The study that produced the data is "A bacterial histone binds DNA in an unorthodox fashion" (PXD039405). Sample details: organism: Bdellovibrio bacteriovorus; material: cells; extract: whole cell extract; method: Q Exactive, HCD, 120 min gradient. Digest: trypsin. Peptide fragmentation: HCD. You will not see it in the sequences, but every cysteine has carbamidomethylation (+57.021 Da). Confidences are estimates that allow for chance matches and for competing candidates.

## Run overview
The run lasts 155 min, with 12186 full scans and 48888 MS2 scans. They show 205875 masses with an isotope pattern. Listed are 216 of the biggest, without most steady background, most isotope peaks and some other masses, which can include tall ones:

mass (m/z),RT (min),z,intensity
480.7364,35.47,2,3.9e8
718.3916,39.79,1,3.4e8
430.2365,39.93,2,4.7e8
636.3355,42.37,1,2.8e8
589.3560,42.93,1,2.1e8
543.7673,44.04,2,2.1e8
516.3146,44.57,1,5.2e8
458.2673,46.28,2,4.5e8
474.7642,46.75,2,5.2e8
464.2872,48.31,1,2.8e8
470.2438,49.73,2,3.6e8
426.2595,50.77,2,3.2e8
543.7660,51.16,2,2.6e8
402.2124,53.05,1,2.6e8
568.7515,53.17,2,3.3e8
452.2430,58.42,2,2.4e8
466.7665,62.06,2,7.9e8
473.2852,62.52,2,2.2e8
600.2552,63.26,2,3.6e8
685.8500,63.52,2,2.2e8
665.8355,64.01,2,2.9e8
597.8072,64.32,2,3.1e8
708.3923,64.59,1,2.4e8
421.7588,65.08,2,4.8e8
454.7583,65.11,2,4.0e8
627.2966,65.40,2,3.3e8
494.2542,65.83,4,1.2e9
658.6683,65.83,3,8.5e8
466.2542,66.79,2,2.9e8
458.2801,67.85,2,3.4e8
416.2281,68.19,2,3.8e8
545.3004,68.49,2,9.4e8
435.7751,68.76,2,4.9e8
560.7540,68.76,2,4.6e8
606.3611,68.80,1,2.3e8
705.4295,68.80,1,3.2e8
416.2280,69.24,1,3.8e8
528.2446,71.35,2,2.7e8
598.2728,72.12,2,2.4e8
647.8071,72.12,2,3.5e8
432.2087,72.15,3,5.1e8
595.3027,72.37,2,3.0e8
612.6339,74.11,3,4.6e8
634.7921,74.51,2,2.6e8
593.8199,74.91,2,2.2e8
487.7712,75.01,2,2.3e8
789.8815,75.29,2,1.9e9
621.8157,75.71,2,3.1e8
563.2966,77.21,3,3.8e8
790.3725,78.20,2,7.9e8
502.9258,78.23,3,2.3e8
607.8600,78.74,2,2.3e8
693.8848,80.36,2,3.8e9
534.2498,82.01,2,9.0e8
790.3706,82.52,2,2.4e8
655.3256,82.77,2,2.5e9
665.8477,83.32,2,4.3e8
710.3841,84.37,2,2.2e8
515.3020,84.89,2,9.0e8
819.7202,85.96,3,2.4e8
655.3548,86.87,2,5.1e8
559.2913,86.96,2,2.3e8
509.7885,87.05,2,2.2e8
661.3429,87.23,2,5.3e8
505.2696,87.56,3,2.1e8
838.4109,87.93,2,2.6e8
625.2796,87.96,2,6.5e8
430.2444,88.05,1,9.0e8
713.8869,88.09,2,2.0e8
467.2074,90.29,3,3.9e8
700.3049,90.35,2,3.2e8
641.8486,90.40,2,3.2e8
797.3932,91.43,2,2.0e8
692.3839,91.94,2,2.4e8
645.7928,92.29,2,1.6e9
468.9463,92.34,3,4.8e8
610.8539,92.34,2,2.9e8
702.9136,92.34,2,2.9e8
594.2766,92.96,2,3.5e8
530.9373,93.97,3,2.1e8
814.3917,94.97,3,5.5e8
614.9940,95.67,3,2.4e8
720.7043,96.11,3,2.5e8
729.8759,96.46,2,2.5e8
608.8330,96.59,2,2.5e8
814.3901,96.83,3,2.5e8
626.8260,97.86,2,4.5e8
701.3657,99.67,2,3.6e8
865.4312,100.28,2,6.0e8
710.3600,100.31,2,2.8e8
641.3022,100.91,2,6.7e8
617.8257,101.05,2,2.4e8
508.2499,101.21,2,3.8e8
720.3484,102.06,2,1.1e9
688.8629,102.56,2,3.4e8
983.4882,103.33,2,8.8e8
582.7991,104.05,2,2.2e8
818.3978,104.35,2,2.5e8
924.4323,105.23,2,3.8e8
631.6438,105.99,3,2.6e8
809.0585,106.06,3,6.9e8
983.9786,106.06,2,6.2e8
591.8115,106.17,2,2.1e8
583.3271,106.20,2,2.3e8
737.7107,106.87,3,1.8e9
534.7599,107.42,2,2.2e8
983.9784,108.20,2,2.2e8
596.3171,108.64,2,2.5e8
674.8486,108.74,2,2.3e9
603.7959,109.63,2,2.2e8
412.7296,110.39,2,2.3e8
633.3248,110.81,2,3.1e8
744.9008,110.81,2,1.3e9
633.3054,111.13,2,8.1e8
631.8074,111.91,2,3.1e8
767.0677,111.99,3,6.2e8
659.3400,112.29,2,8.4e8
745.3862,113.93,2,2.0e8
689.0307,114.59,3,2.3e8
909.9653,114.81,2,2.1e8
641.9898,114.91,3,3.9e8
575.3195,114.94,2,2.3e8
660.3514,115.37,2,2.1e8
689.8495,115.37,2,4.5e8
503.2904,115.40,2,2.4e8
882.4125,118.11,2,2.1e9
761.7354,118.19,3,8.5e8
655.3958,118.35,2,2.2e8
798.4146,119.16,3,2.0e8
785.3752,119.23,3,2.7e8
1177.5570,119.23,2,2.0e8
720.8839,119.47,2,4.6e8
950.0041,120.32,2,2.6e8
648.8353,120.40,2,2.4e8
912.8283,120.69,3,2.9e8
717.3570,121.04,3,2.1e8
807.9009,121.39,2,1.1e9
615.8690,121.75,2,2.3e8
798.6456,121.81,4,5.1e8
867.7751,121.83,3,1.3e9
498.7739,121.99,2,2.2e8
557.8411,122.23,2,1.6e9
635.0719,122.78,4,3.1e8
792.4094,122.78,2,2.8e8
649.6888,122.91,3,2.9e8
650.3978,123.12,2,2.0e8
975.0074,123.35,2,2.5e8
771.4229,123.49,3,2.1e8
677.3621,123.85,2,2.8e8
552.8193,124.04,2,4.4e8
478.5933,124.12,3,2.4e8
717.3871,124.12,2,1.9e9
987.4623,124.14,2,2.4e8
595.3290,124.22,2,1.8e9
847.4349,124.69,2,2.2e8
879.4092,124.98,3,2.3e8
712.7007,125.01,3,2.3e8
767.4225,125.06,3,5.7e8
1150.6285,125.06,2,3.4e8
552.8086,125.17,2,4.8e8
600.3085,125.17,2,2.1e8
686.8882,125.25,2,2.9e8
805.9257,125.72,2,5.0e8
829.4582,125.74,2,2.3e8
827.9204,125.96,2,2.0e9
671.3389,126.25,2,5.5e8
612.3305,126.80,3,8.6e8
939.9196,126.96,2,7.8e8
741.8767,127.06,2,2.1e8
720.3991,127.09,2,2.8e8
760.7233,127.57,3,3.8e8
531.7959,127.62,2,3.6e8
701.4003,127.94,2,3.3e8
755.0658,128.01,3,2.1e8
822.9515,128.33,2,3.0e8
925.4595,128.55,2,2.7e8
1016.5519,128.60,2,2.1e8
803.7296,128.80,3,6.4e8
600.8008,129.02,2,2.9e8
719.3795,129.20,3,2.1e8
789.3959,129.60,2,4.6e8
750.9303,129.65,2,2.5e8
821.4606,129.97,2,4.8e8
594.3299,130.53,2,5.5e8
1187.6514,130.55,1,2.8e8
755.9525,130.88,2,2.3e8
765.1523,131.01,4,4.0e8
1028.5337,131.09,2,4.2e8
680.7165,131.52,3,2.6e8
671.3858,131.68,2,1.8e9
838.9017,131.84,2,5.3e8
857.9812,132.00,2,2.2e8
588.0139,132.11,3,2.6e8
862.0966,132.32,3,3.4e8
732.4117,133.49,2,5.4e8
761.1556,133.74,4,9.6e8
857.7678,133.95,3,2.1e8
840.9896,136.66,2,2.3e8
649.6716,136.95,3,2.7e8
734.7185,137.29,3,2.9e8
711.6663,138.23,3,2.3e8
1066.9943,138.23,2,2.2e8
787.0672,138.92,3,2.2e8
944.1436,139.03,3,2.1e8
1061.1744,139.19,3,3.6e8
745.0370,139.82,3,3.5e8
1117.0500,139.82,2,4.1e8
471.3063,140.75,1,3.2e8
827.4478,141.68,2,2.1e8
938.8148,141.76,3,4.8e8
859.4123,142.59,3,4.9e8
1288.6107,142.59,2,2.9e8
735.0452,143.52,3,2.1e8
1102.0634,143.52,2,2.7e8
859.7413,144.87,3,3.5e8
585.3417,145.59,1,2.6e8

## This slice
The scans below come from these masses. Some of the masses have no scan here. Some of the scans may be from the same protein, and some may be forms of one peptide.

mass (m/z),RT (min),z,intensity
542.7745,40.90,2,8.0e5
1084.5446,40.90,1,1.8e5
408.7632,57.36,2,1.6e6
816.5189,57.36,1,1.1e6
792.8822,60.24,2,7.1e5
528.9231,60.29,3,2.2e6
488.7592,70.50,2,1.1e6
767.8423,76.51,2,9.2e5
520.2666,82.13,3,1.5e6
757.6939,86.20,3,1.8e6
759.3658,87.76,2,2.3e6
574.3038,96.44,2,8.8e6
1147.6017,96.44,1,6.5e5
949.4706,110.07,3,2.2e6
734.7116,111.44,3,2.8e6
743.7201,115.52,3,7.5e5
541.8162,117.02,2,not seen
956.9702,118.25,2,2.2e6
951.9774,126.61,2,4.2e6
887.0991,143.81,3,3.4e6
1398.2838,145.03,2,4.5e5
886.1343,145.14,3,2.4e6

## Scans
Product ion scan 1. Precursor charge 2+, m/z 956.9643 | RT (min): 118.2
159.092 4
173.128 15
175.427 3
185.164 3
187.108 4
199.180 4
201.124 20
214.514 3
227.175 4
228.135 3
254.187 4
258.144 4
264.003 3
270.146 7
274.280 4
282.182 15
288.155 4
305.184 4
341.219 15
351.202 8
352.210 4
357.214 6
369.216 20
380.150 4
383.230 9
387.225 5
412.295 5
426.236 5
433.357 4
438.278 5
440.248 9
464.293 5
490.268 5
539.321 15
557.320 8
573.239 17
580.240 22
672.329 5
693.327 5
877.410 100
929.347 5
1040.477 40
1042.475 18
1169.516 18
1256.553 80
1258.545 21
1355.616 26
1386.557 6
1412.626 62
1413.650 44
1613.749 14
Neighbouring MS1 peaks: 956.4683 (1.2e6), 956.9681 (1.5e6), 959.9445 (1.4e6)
Likeliest peptide: VSISLGVSEYPSLCDSAK isolated at M+1
Estimated confidence: good
Source protein: diguanylate cyclase (Bd3125, Q6MIM9)
Ion assignments: 187.11 b2 | 201.12 y2-NH3 | 258.14 internal SLG | 282.18 b3-H2O | 288.16 y3-NH3 | 305.18 y3 | 357.21 internal SLGV | 369.22 b4-H2O | 387.23 b4 | 539.32 b6-H2O | 573.24 internal PSLCD | 580.24 y5 | 693.33 y6 | 877.41 y8 | 1040.48 y9 | 1169.52 y10 | 1256.55 y11 | 1355.62 y12 | 1412.63 y13

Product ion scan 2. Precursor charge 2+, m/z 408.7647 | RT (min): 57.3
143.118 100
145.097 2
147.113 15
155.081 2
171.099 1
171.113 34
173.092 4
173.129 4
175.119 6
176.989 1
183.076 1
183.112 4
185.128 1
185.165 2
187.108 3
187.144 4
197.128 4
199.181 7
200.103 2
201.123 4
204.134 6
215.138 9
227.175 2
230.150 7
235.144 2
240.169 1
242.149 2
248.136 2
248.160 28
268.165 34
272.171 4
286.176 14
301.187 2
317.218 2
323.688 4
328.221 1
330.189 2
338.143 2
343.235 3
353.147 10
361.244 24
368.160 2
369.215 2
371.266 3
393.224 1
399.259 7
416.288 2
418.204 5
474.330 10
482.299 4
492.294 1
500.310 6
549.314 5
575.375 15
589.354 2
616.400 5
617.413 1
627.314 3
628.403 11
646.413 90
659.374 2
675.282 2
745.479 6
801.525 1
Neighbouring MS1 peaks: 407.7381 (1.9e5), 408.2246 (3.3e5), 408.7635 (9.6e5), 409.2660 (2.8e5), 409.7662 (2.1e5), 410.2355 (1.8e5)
Likeliest peptide: AVATIITK
Estimated confidence: firm
Source protein: diguanylate cyclase (Bd3125, Q6MIM9)
Ion assignments: 143.12 a2 | 145.10 internal AT-CO | 147.11 y1 | 155.08 internal AT-H2O | 171.11 b2 | 173.09 internal AT | 187.14 internal TI-CO | 197.13 internal TI-H2O | 199.18 internal II-CO | 215.14 internal TI | 227.18 internal II | 230.15 y2-H2O | 242.15 b3 | 248.16 y2 | 268.17 internal ATI-H2O | 286.18 internal ATI | 328.22 internal TII | 343.24 y3-H2O | 361.24 y3 | 399.26 internal ATII | 474.33 y4 | 575.38 y5 | 628.40 y6-H2O | 646.41 y6 | 745.48 y7

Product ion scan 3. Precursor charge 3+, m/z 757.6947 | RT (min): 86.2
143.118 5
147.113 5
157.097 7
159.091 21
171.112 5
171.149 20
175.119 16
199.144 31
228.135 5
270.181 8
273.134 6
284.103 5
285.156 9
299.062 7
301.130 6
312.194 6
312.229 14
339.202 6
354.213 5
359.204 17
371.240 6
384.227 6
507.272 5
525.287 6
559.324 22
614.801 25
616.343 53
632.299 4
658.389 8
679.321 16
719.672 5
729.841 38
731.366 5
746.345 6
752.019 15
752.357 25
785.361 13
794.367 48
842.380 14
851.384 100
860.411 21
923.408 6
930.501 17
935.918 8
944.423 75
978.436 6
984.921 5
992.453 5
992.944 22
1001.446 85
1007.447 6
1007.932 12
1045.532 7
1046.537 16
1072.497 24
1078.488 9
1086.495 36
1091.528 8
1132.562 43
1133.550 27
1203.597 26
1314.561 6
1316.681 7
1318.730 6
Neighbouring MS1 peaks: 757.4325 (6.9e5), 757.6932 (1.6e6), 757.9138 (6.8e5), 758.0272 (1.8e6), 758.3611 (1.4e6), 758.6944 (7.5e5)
Likeliest peptide: VGLNWNETERPDEDGSTPVR
Estimated confidence: firm
Source protein: Pyroglutamyl-peptidase I (pcp, Q6MPH5)
Ion assignments: 143.12 internal GL-CO | 157.10 b2 | 159.09 immonium W | 171.11 internal GL | 175.12 y1 | 228.14 y4-NH3^2 | 270.18 b3 | 273.13 internal NW-CO | 285.16 internal GLN | 301.13 internal NW | 354.21 y3-NH3 | 371.24 y3 | 384.23 b4 | 559.32 y5 | 614.80 y11^2 | 616.34 y6 | 679.32 y12^2 | 729.84 y13^2 | 731.37 y7 | 752.02 precursor-NH3^3 | 752.36 precursor-NH3^3 isotope | 785.36 y14-H2O^2 | 794.37 y14^2 | 842.38 y15-H2O^2 | 851.38 y15^2 | 860.41 y8 | 935.92 y16-NH3^2 | 944.42 y16^2 | 992.45 y17-H2O^2 | 992.94 y17-NH3^2 | 1001.45 y17^2 | 1072.50 y10 | 1086.50 y19^2

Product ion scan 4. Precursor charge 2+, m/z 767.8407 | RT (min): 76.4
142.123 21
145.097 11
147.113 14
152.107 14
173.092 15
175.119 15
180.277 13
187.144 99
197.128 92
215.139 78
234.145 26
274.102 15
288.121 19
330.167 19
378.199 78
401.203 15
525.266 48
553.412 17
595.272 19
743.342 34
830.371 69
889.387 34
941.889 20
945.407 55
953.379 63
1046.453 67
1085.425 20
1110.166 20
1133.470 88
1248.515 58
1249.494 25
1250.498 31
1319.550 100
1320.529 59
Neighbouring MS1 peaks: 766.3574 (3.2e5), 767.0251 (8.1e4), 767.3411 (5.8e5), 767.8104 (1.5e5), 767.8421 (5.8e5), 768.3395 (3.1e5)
Likeliest peptide: LTADSTDSSMFGSSK isolated at M+1
Estimated confidence: firm
Source protein: Uncharacterized protein (Bd3879, Q6MGP5)
Ion assignments: 145.10 internal TA-CO | 147.11 y1 | 173.09 internal TA | 187.14 a2 | 197.13 b2-H2O | 215.14 b2 | 234.15 y2 | 274.10 internal ADS | 288.12 internal TAD | 378.20 y4 | 401.20 b4 | 525.27 y5 | 743.34 y7 | 830.37 y8 | 945.41 y9 | 1046.45 y10 | 1133.47 y11 | 1248.52 y12 | 1319.55 y13

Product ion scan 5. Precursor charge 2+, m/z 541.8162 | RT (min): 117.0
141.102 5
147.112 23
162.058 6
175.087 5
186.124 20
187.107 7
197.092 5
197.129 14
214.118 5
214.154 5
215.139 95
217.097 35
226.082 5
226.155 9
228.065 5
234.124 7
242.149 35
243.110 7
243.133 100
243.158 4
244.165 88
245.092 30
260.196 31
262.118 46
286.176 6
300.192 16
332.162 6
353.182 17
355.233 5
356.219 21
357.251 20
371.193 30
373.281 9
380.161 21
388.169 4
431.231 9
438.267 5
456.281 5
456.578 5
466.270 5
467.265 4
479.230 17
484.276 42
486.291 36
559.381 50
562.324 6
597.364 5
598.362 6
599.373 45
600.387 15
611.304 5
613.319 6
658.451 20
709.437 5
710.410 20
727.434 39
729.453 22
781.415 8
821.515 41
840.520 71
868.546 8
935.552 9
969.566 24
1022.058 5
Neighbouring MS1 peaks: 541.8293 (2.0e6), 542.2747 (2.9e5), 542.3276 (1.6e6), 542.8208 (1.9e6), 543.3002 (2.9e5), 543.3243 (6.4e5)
Likeliest peptide: FNYVSVILK
Estimated confidence: firm
Source protein: Uncharacterized protein (Bd3879, Q6MGP5)
Ion assignments: 147.11 y1 | 234.12 a2 | 245.09 b2-NH3 | 260.20 y2 | 262.12 b2 | 286.18 internal VSV | 300.19 internal SVI | 373.28 y3 | 559.38 y5 | 658.45 y6 | 821.52 y7 | 935.55 y8

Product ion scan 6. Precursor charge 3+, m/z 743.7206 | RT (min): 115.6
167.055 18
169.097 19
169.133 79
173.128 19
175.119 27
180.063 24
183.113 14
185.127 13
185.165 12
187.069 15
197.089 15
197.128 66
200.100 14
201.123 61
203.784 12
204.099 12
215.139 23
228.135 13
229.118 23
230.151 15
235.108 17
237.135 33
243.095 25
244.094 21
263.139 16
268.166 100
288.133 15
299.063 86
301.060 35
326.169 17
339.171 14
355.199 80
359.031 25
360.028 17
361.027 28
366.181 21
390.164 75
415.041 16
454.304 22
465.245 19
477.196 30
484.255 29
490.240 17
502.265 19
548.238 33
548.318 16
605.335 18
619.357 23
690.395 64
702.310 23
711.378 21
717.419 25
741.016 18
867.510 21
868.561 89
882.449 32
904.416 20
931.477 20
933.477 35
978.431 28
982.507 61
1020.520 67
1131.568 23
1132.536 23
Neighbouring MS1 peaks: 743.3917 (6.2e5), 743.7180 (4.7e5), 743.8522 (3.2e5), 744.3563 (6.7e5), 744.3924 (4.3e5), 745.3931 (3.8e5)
Likeliest peptide: no confident match

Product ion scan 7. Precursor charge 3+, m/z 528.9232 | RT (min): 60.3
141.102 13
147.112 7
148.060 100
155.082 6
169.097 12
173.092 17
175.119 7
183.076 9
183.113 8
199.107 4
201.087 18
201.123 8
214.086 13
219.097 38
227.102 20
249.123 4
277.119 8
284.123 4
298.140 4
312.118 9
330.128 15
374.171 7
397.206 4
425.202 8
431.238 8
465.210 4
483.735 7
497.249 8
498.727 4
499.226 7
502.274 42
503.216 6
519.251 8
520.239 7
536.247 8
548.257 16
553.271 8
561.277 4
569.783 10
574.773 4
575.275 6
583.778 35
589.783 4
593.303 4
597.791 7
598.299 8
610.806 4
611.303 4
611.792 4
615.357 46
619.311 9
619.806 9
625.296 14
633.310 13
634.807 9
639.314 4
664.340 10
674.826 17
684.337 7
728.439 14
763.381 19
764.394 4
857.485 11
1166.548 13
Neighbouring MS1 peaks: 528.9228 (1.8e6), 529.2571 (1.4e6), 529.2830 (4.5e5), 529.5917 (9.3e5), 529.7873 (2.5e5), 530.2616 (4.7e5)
Likeliest peptide: APETHKPEFEVTAE
Estimated confidence: firm
Source protein: diguanylate cyclase (Bd3125, Q6MIM9)
Ion assignments: 141.10 a2 | 148.06 y1 | 155.08 internal TA-H2O | 169.10 b2 | 173.09 internal TA | 183.11 internal VT-H2O | 199.11 internal PE-CO | 201.09 y2-H2O | 201.12 internal VT | 219.10 y2 | 227.10 internal PE | 249.12 internal EF-CO | 277.12 internal EF | 298.14 b3 | 374.17 internal PEF | 465.21 internal PETH | 503.22 internal PEFE | 519.25 b9^2 | 536.25 b5 | 548.26 y5 | 574.77 b10-H2O^2 | 575.28 b10-H2O^2 isotope | 583.78 b10^2 | 593.30 internal PETHK | 633.31 b11^2 | 664.34 b6 | 674.83 b12-H2O^2 | 1166.55 b10
Further peaks fit a co-eluting peptide: EAEIIAQAGR, 2+, precursor 529.29. Ions: 175.12 y1 | 330.13 b3 | 431.24 y4 | 502.27 y5 | 615.36 y6 | 728.44 y7 | 857.49 y8

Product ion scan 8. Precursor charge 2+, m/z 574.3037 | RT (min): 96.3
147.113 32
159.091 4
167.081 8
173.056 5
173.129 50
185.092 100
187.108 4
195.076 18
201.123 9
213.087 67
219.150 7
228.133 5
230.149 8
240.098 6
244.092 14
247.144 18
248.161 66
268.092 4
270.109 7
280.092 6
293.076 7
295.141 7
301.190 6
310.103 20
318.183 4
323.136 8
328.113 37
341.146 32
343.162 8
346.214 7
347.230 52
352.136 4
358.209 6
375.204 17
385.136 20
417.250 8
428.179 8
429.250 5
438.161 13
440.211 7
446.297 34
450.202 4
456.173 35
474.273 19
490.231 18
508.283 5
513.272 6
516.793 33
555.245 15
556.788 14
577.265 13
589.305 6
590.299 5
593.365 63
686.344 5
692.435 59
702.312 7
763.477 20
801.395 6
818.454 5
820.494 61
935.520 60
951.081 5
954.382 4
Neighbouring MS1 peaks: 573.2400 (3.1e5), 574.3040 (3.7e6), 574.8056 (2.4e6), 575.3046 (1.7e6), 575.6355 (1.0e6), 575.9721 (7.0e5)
Likeliest peptide: DPDGAVFVVTK
Estimated confidence: firm
Source protein: Fimbrial assembly protein (pilP, Q6MPI7)
Ion assignments: 147.11 y1 | 173.06 internal DG | 173.13 internal VT-CO | 185.09 a2 | 195.08 b2-H2O | 201.12 internal VT | 213.09 b2 | 219.15 internal VF-CO | 228.13 internal GAV | 230.15 y2-H2O | 244.09 internal DGA | 247.14 internal VF | 248.16 y2 | 270.11 internal PDG | 310.10 b3-H2O | 318.18 internal AVF | 328.11 b3 | 341.15 internal PDGA | 343.16 internal DGAV | 346.21 internal VFV | 347.23 y3 | 375.20 internal GAVF | 385.14 b4 | 417.25 internal AVFV | 428.18 a5 | 438.16 b5-H2O | 440.21 internal PDGAV | 446.30 y4 | 456.17 b5 | 508.28 y10-NH3^2 | 516.79 y10^2 | 555.25 b6 | 593.37 y5 | 692.44 y6 | 702.31 b7 | 763.48 y7 | 820.49 y8 | 935.52 y9

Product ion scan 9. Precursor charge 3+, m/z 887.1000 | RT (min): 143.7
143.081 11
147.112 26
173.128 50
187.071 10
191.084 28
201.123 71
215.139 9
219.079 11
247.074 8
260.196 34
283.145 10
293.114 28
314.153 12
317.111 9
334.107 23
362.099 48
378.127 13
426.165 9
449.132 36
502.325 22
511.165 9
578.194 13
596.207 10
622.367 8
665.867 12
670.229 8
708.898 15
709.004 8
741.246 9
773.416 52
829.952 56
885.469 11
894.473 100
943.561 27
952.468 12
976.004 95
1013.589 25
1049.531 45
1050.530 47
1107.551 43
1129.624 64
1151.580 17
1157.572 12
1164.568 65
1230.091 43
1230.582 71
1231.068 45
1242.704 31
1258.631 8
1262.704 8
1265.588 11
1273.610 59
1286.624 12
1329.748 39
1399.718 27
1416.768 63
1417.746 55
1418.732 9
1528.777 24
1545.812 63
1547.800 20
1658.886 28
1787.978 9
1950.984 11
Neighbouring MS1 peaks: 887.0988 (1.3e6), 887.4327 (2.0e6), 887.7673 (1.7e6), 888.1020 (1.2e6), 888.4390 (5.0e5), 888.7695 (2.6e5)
Likeliest peptide: ISMDDFYEIESSLGEAVRDELLK
Estimated confidence: firm
Source protein: diguanylate cyclase (Bd3125, Q6MIM9)
Ion assignments: 147.11 y1 | 173.13 a2 | 187.07 internal GE | 191.08 internal SM-CO | 201.12 b2 | 219.08 internal SM | 247.07 internal MD | 260.20 y2 | 293.11 internal YE | 314.15 b3-H2O | 334.11 internal SMD | 362.10 internal MDD | 378.13 internal DDF | 426.17 internal DFY | 449.13 internal SMDD | 502.33 y4 | 708.90 y13^2 | 773.42 y14^2 | 829.95 y15^2 | 885.47 y16-H2O^2 | 894.47 y16^2 | 943.56 y8 | 976.00 y17^2 | 1049.53 y18^2 | 1129.62 y10 | 1164.57 y20^2 | 1230.09 y21^2 | 1230.58 y21^2 isotope | 1242.70 y11 | 1273.61 y22^2 | 1329.75 y12 | 1399.72 y13-NH3 | 1416.77 y13 | 1528.78 y14-NH3 | 1545.81 y14 | 1658.89 y15 | 1950.98 y17

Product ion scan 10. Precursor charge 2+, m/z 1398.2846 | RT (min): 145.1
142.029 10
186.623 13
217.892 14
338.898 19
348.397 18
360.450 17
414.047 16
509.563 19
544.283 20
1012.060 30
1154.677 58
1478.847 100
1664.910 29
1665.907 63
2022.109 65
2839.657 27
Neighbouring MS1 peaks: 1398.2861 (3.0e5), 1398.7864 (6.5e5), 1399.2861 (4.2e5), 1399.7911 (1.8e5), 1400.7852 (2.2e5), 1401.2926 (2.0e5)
Likeliest peptide: ILLTGFEPFLGEPINPSQILLENIK
Estimated confidence: tentative
Source protein: Pyroglutamyl-peptidase I (pcp, Q6MPH5), if the peptide is right
Ion assignments: 1154.68 y10 | 1478.85 y13 | 1664.91 y15 | 2022.11 y18

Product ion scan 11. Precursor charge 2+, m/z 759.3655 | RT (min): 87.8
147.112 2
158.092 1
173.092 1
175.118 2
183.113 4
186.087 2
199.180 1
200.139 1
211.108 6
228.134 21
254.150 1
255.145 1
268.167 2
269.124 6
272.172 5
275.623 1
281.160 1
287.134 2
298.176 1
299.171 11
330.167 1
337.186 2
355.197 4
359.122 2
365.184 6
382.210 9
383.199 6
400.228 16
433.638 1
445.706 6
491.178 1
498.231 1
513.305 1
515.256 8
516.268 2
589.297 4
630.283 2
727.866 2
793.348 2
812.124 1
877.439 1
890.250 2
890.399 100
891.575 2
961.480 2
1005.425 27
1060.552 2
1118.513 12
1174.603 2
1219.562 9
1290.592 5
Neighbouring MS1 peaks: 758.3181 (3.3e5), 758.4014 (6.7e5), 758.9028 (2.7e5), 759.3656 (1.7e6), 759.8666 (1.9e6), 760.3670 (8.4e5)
Likeliest peptide: LNATLDPYDDQPR
Estimated confidence: firm
Source protein: Uncharacterized protein (Bd3879, Q6MGP5)
Ion assignments: 158.09 y1-NH3 | 173.09 internal AT | 175.12 y1 | 186.09 internal NA | 200.14 a2 | 211.11 b2-NH3 | 228.13 b2 | 255.15 y2-NH3 | 269.12 internal NAT-H2O | 272.17 y2 | 281.16 b3-H2O | 287.13 internal NAT | 299.17 b3 | 330.17 internal TLD | 359.12 internal DDQ | 382.21 b4-H2O | 400.23 y3 | 445.71 y7^2 | 491.18 internal DPYD | 498.23 y4-NH3 | 513.31 b5 | 515.26 y4 | 630.28 y5 | 793.35 y6 | 890.40 y7 | 1005.43 y8 | 1219.56 y10 | 1290.59 y11

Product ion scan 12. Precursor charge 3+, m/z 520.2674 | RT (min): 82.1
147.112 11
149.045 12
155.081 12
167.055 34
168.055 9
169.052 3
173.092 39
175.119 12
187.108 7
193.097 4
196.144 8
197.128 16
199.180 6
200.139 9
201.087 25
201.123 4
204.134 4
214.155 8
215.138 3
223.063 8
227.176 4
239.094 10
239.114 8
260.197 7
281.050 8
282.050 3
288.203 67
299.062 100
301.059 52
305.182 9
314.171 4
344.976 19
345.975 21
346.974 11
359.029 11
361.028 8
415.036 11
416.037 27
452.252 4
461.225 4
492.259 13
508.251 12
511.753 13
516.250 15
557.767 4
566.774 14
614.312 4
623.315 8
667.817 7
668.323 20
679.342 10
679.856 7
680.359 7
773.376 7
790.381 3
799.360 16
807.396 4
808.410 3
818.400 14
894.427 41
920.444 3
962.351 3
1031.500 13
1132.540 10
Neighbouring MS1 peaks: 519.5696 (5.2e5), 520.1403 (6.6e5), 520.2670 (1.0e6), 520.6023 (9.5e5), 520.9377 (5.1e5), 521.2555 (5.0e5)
Likeliest peptide: AEILTHSQFEDLR
Estimated confidence: firm
Source protein: Zinc carboxypeptidase-related protein (Bd2418, Q6MKH4)
Ion assignments: 173.09 a2 | 175.12 y1 | 201.09 b2 | 288.20 y2 | 314.17 b3 | 516.25 y8^2 | 557.77 y9-H2O^2 | 566.77 y9^2 | 614.31 y10-H2O^2 | 623.32 y10^2 | 679.34 y5 | 679.86 y11^2 | 680.36 y11^2 isotope | 790.38 y6-NH3 | 807.40 y6 | 894.43 y7 | 1031.50 y8 | 1132.54 y9

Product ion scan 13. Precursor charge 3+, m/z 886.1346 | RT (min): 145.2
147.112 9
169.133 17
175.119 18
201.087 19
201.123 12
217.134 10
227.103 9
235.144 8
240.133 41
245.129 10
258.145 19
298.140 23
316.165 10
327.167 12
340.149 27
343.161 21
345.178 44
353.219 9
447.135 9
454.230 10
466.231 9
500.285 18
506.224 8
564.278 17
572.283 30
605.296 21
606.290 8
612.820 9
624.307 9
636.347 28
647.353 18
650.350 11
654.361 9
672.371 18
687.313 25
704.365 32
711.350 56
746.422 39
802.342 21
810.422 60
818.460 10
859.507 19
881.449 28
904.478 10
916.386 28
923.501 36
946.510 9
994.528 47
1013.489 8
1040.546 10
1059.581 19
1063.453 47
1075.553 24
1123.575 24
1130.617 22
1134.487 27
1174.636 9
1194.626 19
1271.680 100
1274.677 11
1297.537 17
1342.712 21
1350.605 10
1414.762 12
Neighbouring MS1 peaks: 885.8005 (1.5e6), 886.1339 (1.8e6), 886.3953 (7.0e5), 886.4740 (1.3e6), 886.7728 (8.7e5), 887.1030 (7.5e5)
Likeliest peptide: GSISPEAPAALFTAAPVEQWMQLLK isolated at M+1
Estimated confidence: firm
Source protein: Pyroglutamyl-peptidase I (pcp, Q6MPH5)
Ion assignments: 147.11 y1 | 240.13 b3-H2O | 258.15 b3 | 298.14 internal PEA | 327.17 b4-H2O | 345.18 b4 | 353.22 internal PAAL | 454.23 internal PVEQ | 466.23 internal PEAPA | 500.29 internal PAALF | 624.31 b7-H2O | 636.35 y10^2 | 818.46 y6 | 881.45 b10 | 923.50 y16^2 | 946.51 y7 | 994.53 b11 | 1075.55 y8 | 1123.58 b12-H2O | 1174.64 y9 | 1271.68 y10 | 1342.71 y11

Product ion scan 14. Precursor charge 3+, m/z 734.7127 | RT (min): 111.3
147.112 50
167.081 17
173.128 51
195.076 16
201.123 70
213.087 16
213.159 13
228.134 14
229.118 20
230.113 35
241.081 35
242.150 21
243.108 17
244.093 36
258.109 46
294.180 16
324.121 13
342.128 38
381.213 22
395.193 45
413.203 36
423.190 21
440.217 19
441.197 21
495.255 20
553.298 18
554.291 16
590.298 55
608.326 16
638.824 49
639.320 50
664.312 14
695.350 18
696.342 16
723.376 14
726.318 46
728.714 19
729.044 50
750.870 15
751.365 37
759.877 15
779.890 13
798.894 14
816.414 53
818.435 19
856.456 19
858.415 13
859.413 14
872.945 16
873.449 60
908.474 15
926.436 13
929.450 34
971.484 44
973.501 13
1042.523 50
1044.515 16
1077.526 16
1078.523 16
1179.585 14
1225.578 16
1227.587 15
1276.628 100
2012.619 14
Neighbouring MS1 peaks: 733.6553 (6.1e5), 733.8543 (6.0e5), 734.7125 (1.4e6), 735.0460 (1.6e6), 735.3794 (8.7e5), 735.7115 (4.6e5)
Likeliest peptide: QETVLLQNPHADFTINSFK
Estimated confidence: firm
Source protein: Uncharacterized protein (Bd3879, Q6MGP5)
Ion assignments: 147.11 y1 | 173.13 internal TV-CO | 201.12 internal TV | 213.16 internal VL | 228.13 internal IN | 230.11 a2 | 241.08 b2-NH3 | 242.15 internal LQ | 243.11 internal QN | 258.11 b2 | 294.18 y2 | 342.13 b3-NH3 | 381.21 y3 | 440.22 b4-H2O | 441.20 b4-NH3 | 495.26 y4 | 553.30 b5-H2O | 554.29 b5-NH3 | 590.30 y10^2 | 638.82 y11^2 | 639.32 y11^2 isotope | 728.71 precursor-H2O^3 | 729.04 precursor-NH3^3 | 750.87 y13-H2O^2 | 751.37 y13-NH3^2 | 759.88 y13^2 | 816.41 y14^2 | 856.46 y7 | 872.95 y15^2 | 908.47 b8-H2O | 971.48 y8 | 1042.52 y9 | 1179.59 y10 | 1276.63 y11

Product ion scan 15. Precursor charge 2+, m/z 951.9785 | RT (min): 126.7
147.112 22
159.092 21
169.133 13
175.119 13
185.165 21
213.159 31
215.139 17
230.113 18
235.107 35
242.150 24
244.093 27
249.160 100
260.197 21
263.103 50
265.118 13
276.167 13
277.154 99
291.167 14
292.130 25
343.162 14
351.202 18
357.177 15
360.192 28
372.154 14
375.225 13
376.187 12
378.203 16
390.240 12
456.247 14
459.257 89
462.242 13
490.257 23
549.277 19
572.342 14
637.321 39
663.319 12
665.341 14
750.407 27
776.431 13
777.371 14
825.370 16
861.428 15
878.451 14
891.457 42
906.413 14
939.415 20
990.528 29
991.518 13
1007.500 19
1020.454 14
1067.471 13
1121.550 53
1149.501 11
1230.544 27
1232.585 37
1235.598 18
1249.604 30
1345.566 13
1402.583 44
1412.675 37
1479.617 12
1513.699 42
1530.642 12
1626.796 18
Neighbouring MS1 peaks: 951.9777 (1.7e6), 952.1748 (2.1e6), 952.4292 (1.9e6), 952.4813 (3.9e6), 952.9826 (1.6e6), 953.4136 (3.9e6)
Likeliest peptide: LYLTYQNEQLFDDLK
Estimated confidence: firm
Source protein: diguanylate cyclase (Bd3125, Q6MIM9)
Ion assignments: 147.11 y1 | 249.16 a2 | 260.20 y2 | 277.15 b2 | 360.19 internal YLT-H2O | 372.15 internal QNE | 375.23 y3 | 376.19 internal LFD | 378.20 internal YLT | 390.24 b3 | 490.26 y4 | 637.32 y5 | 750.41 y6 | 861.43 y7-NH3 | 878.45 y7 | 1007.50 y8 | 1121.55 y9 | 1232.59 y10-NH3 | 1249.60 y10 | 1412.68 y11 | 1513.70 y12 | 1626.80 y13

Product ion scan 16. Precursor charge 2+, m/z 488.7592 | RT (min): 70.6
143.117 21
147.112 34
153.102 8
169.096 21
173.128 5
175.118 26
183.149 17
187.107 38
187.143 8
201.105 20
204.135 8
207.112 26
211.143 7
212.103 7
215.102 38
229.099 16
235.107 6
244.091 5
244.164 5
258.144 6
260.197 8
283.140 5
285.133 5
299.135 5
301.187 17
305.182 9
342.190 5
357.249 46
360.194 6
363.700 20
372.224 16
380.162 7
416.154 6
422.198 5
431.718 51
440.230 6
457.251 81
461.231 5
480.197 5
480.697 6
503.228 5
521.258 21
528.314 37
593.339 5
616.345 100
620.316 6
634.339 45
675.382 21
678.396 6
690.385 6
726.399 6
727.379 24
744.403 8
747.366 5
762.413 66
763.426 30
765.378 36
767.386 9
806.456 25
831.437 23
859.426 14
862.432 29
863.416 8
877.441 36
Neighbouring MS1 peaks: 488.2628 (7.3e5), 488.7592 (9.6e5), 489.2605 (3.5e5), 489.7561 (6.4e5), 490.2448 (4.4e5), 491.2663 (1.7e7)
Likeliest peptide: VDSFGNPIK
Estimated confidence: firm
Source protein: Uncharacterized protein (Bd3879, Q6MGP5)
Ion assignments: 147.11 y1 | 187.11 a2 | 215.10 b2 | 260.20 y2 | 357.25 y3 | 528.31 y5 | 675.38 y6 | 744.40 y7-H2O | 762.41 y7 | 859.43 y8-H2O | 877.44 y8
Further peaks fit a co-eluting peptide: FSQPFAGPK, 2+, precursor 489.76. Ions: 235.11 b2 | 244.16 y2 | 301.19 y3 | 372.22 y4 | 616.35 y6 | 831.44 y8

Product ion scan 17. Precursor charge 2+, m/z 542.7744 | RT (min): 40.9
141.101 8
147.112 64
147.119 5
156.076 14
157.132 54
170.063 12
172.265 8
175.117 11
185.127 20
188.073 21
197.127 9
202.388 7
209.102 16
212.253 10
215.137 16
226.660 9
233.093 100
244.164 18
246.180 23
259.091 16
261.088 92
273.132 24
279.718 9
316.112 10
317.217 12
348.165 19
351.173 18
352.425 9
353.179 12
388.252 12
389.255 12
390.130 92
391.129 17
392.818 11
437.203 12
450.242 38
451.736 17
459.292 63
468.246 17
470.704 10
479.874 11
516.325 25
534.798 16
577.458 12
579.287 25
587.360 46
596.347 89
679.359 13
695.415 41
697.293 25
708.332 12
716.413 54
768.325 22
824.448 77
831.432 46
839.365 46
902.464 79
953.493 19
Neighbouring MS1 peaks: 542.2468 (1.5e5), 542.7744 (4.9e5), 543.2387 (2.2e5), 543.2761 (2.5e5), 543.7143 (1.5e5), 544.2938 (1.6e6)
Likeliest peptide: MEEVHAAAVK
Estimated confidence: firm
Source protein: diguanylate cyclase (Bd3125, Q6MIM9)
Ion assignments: 147.11 y1 | 209.10 internal HA | 233.09 a2 | 246.18 y2 | 259.09 internal EE | 261.09 b2 | 317.22 y3 | 351.17 internal HAAA | 388.25 y4 | 390.13 b3 | 459.29 y5 | 468.25 y9-H2O^2 | 596.35 y6 | 695.42 y7 | 697.29 b6 | 768.33 b7 | 839.37 b8 | 953.49 y9

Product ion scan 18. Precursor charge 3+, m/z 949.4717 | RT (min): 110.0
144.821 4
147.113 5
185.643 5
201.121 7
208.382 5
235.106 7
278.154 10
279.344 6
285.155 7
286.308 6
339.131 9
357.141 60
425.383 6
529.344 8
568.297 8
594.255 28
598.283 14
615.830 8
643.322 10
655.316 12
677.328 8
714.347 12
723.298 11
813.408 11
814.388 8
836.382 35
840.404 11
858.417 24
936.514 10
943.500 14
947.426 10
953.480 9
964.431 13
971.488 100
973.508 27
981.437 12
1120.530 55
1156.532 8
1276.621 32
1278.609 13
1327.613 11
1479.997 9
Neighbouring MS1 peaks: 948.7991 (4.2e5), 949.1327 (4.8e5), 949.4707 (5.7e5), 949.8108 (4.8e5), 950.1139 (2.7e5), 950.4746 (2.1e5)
Likeliest peptide: SFVATHASGIPGSDIQGVGVQLESNDMK isolated at M+2
Estimated confidence: firm
Source protein: diguanylate cyclase (Bd3125, Q6MIM9)
Ion assignments: 147.11 y1 | 235.11 b2 | 278.15 y2 | 285.16 internal QGV | 357.14 internal PGSD | 594.26 y5 | 598.28 internal PGSDIQ | 643.32 b6 | 655.32 b14-H2O^2 | 714.35 b7 | 723.30 y6 | 813.41 b17^2 | 836.38 y7 | 840.40 b9-H2O | 858.42 b9 | 943.50 a10 | 947.43 y8-NH3 | 953.48 b10-H2O | 964.43 y8 | 971.49 b10 | 1120.53 y10 | 1276.62 y12 | 1327.61 b14

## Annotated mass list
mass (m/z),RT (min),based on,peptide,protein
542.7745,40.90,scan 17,MEEVHAAAVK,diguanylate cyclase (Q6MIM9)
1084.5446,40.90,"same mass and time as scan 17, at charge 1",MEEVHAAAVK,diguanylate cyclase (Q6MIM9)
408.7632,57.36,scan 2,AVATIITK,diguanylate cyclase (Q6MIM9)
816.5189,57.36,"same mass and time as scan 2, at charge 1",AVATIITK,diguanylate cyclase (Q6MIM9)
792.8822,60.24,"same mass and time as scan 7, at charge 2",APETHKPEFEVTAE,diguanylate cyclase (Q6MIM9)
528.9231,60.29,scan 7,APETHKPEFEVTAE,diguanylate cyclase (Q6MIM9)
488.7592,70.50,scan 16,VDSFGNPIK,Uncharacterized protein (Q6MGP5)
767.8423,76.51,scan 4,LTADSTDSSMFGSSK isolated at M+1,Uncharacterized protein (Q6MGP5)
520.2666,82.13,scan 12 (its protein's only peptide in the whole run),AEILTHSQFEDLR,Zinc carboxypeptidase-related protein (Q6MKH4) (rests on one peptide)
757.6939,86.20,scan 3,VGLNWNETERPDEDGSTPVR,pcp
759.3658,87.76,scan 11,LNATLDPYDDQPR,Uncharacterized protein (Q6MGP5)
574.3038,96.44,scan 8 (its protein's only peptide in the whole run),DPDGAVFVVTK,pilP (rests on one peptide)
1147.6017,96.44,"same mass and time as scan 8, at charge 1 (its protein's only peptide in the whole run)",DPDGAVFVVTK,pilP (rests on one peptide)
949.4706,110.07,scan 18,SFVATHASGIPGSDIQGVGVQLESNDMK isolated at M+2,diguanylate cyclase (Q6MIM9)
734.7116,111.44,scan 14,QETVLLQNPHADFTINSFK,Uncharacterized protein (Q6MGP5)
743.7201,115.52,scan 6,unassigned,-
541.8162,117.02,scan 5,FNYVSVILK,Uncharacterized protein (Q6MGP5)
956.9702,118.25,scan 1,VSISLGVSEYPSLCDSAK isolated at M+1,diguanylate cyclase (Q6MIM9)
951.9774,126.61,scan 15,LYLTYQNEQLFDDLK,diguanylate cyclase (Q6MIM9)
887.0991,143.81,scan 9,ISMDDFYEIESSLGEAVRDELLK,diguanylate cyclase (Q6MIM9)
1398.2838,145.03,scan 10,ILLTGFEPFLGEPINPSQILLENIK (uncertain),"pcp, if the peptide is right"
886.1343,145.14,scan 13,GSISPEAPAALFTAAPVEQWMQLLK isolated at M+1,pcp

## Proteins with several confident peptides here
- Scans 1, 2, 7, 9, 15, 17 and 18: 7 peptides of diguanylate cyclase (Bd3125, Q6MIM9). These scans cover residues 130-144, 150-159, 214-241, 359-389, 440-457 and 483-496 of its 496 residues.
- Scans 3 and 13: 2 peptides of Pyroglutamyl-peptidase I (pcp, Q6MPH5). These scans cover residues 84-128 of its 206 residues. Scan 10 may belong here too.
- Scans 4, 5, 11, 14 and 16: 5 peptides of Uncharacterized protein (Bd3879, Q6MGP5). These scans cover residues 140-154, 181-211 and 260-278 of its 359 residues.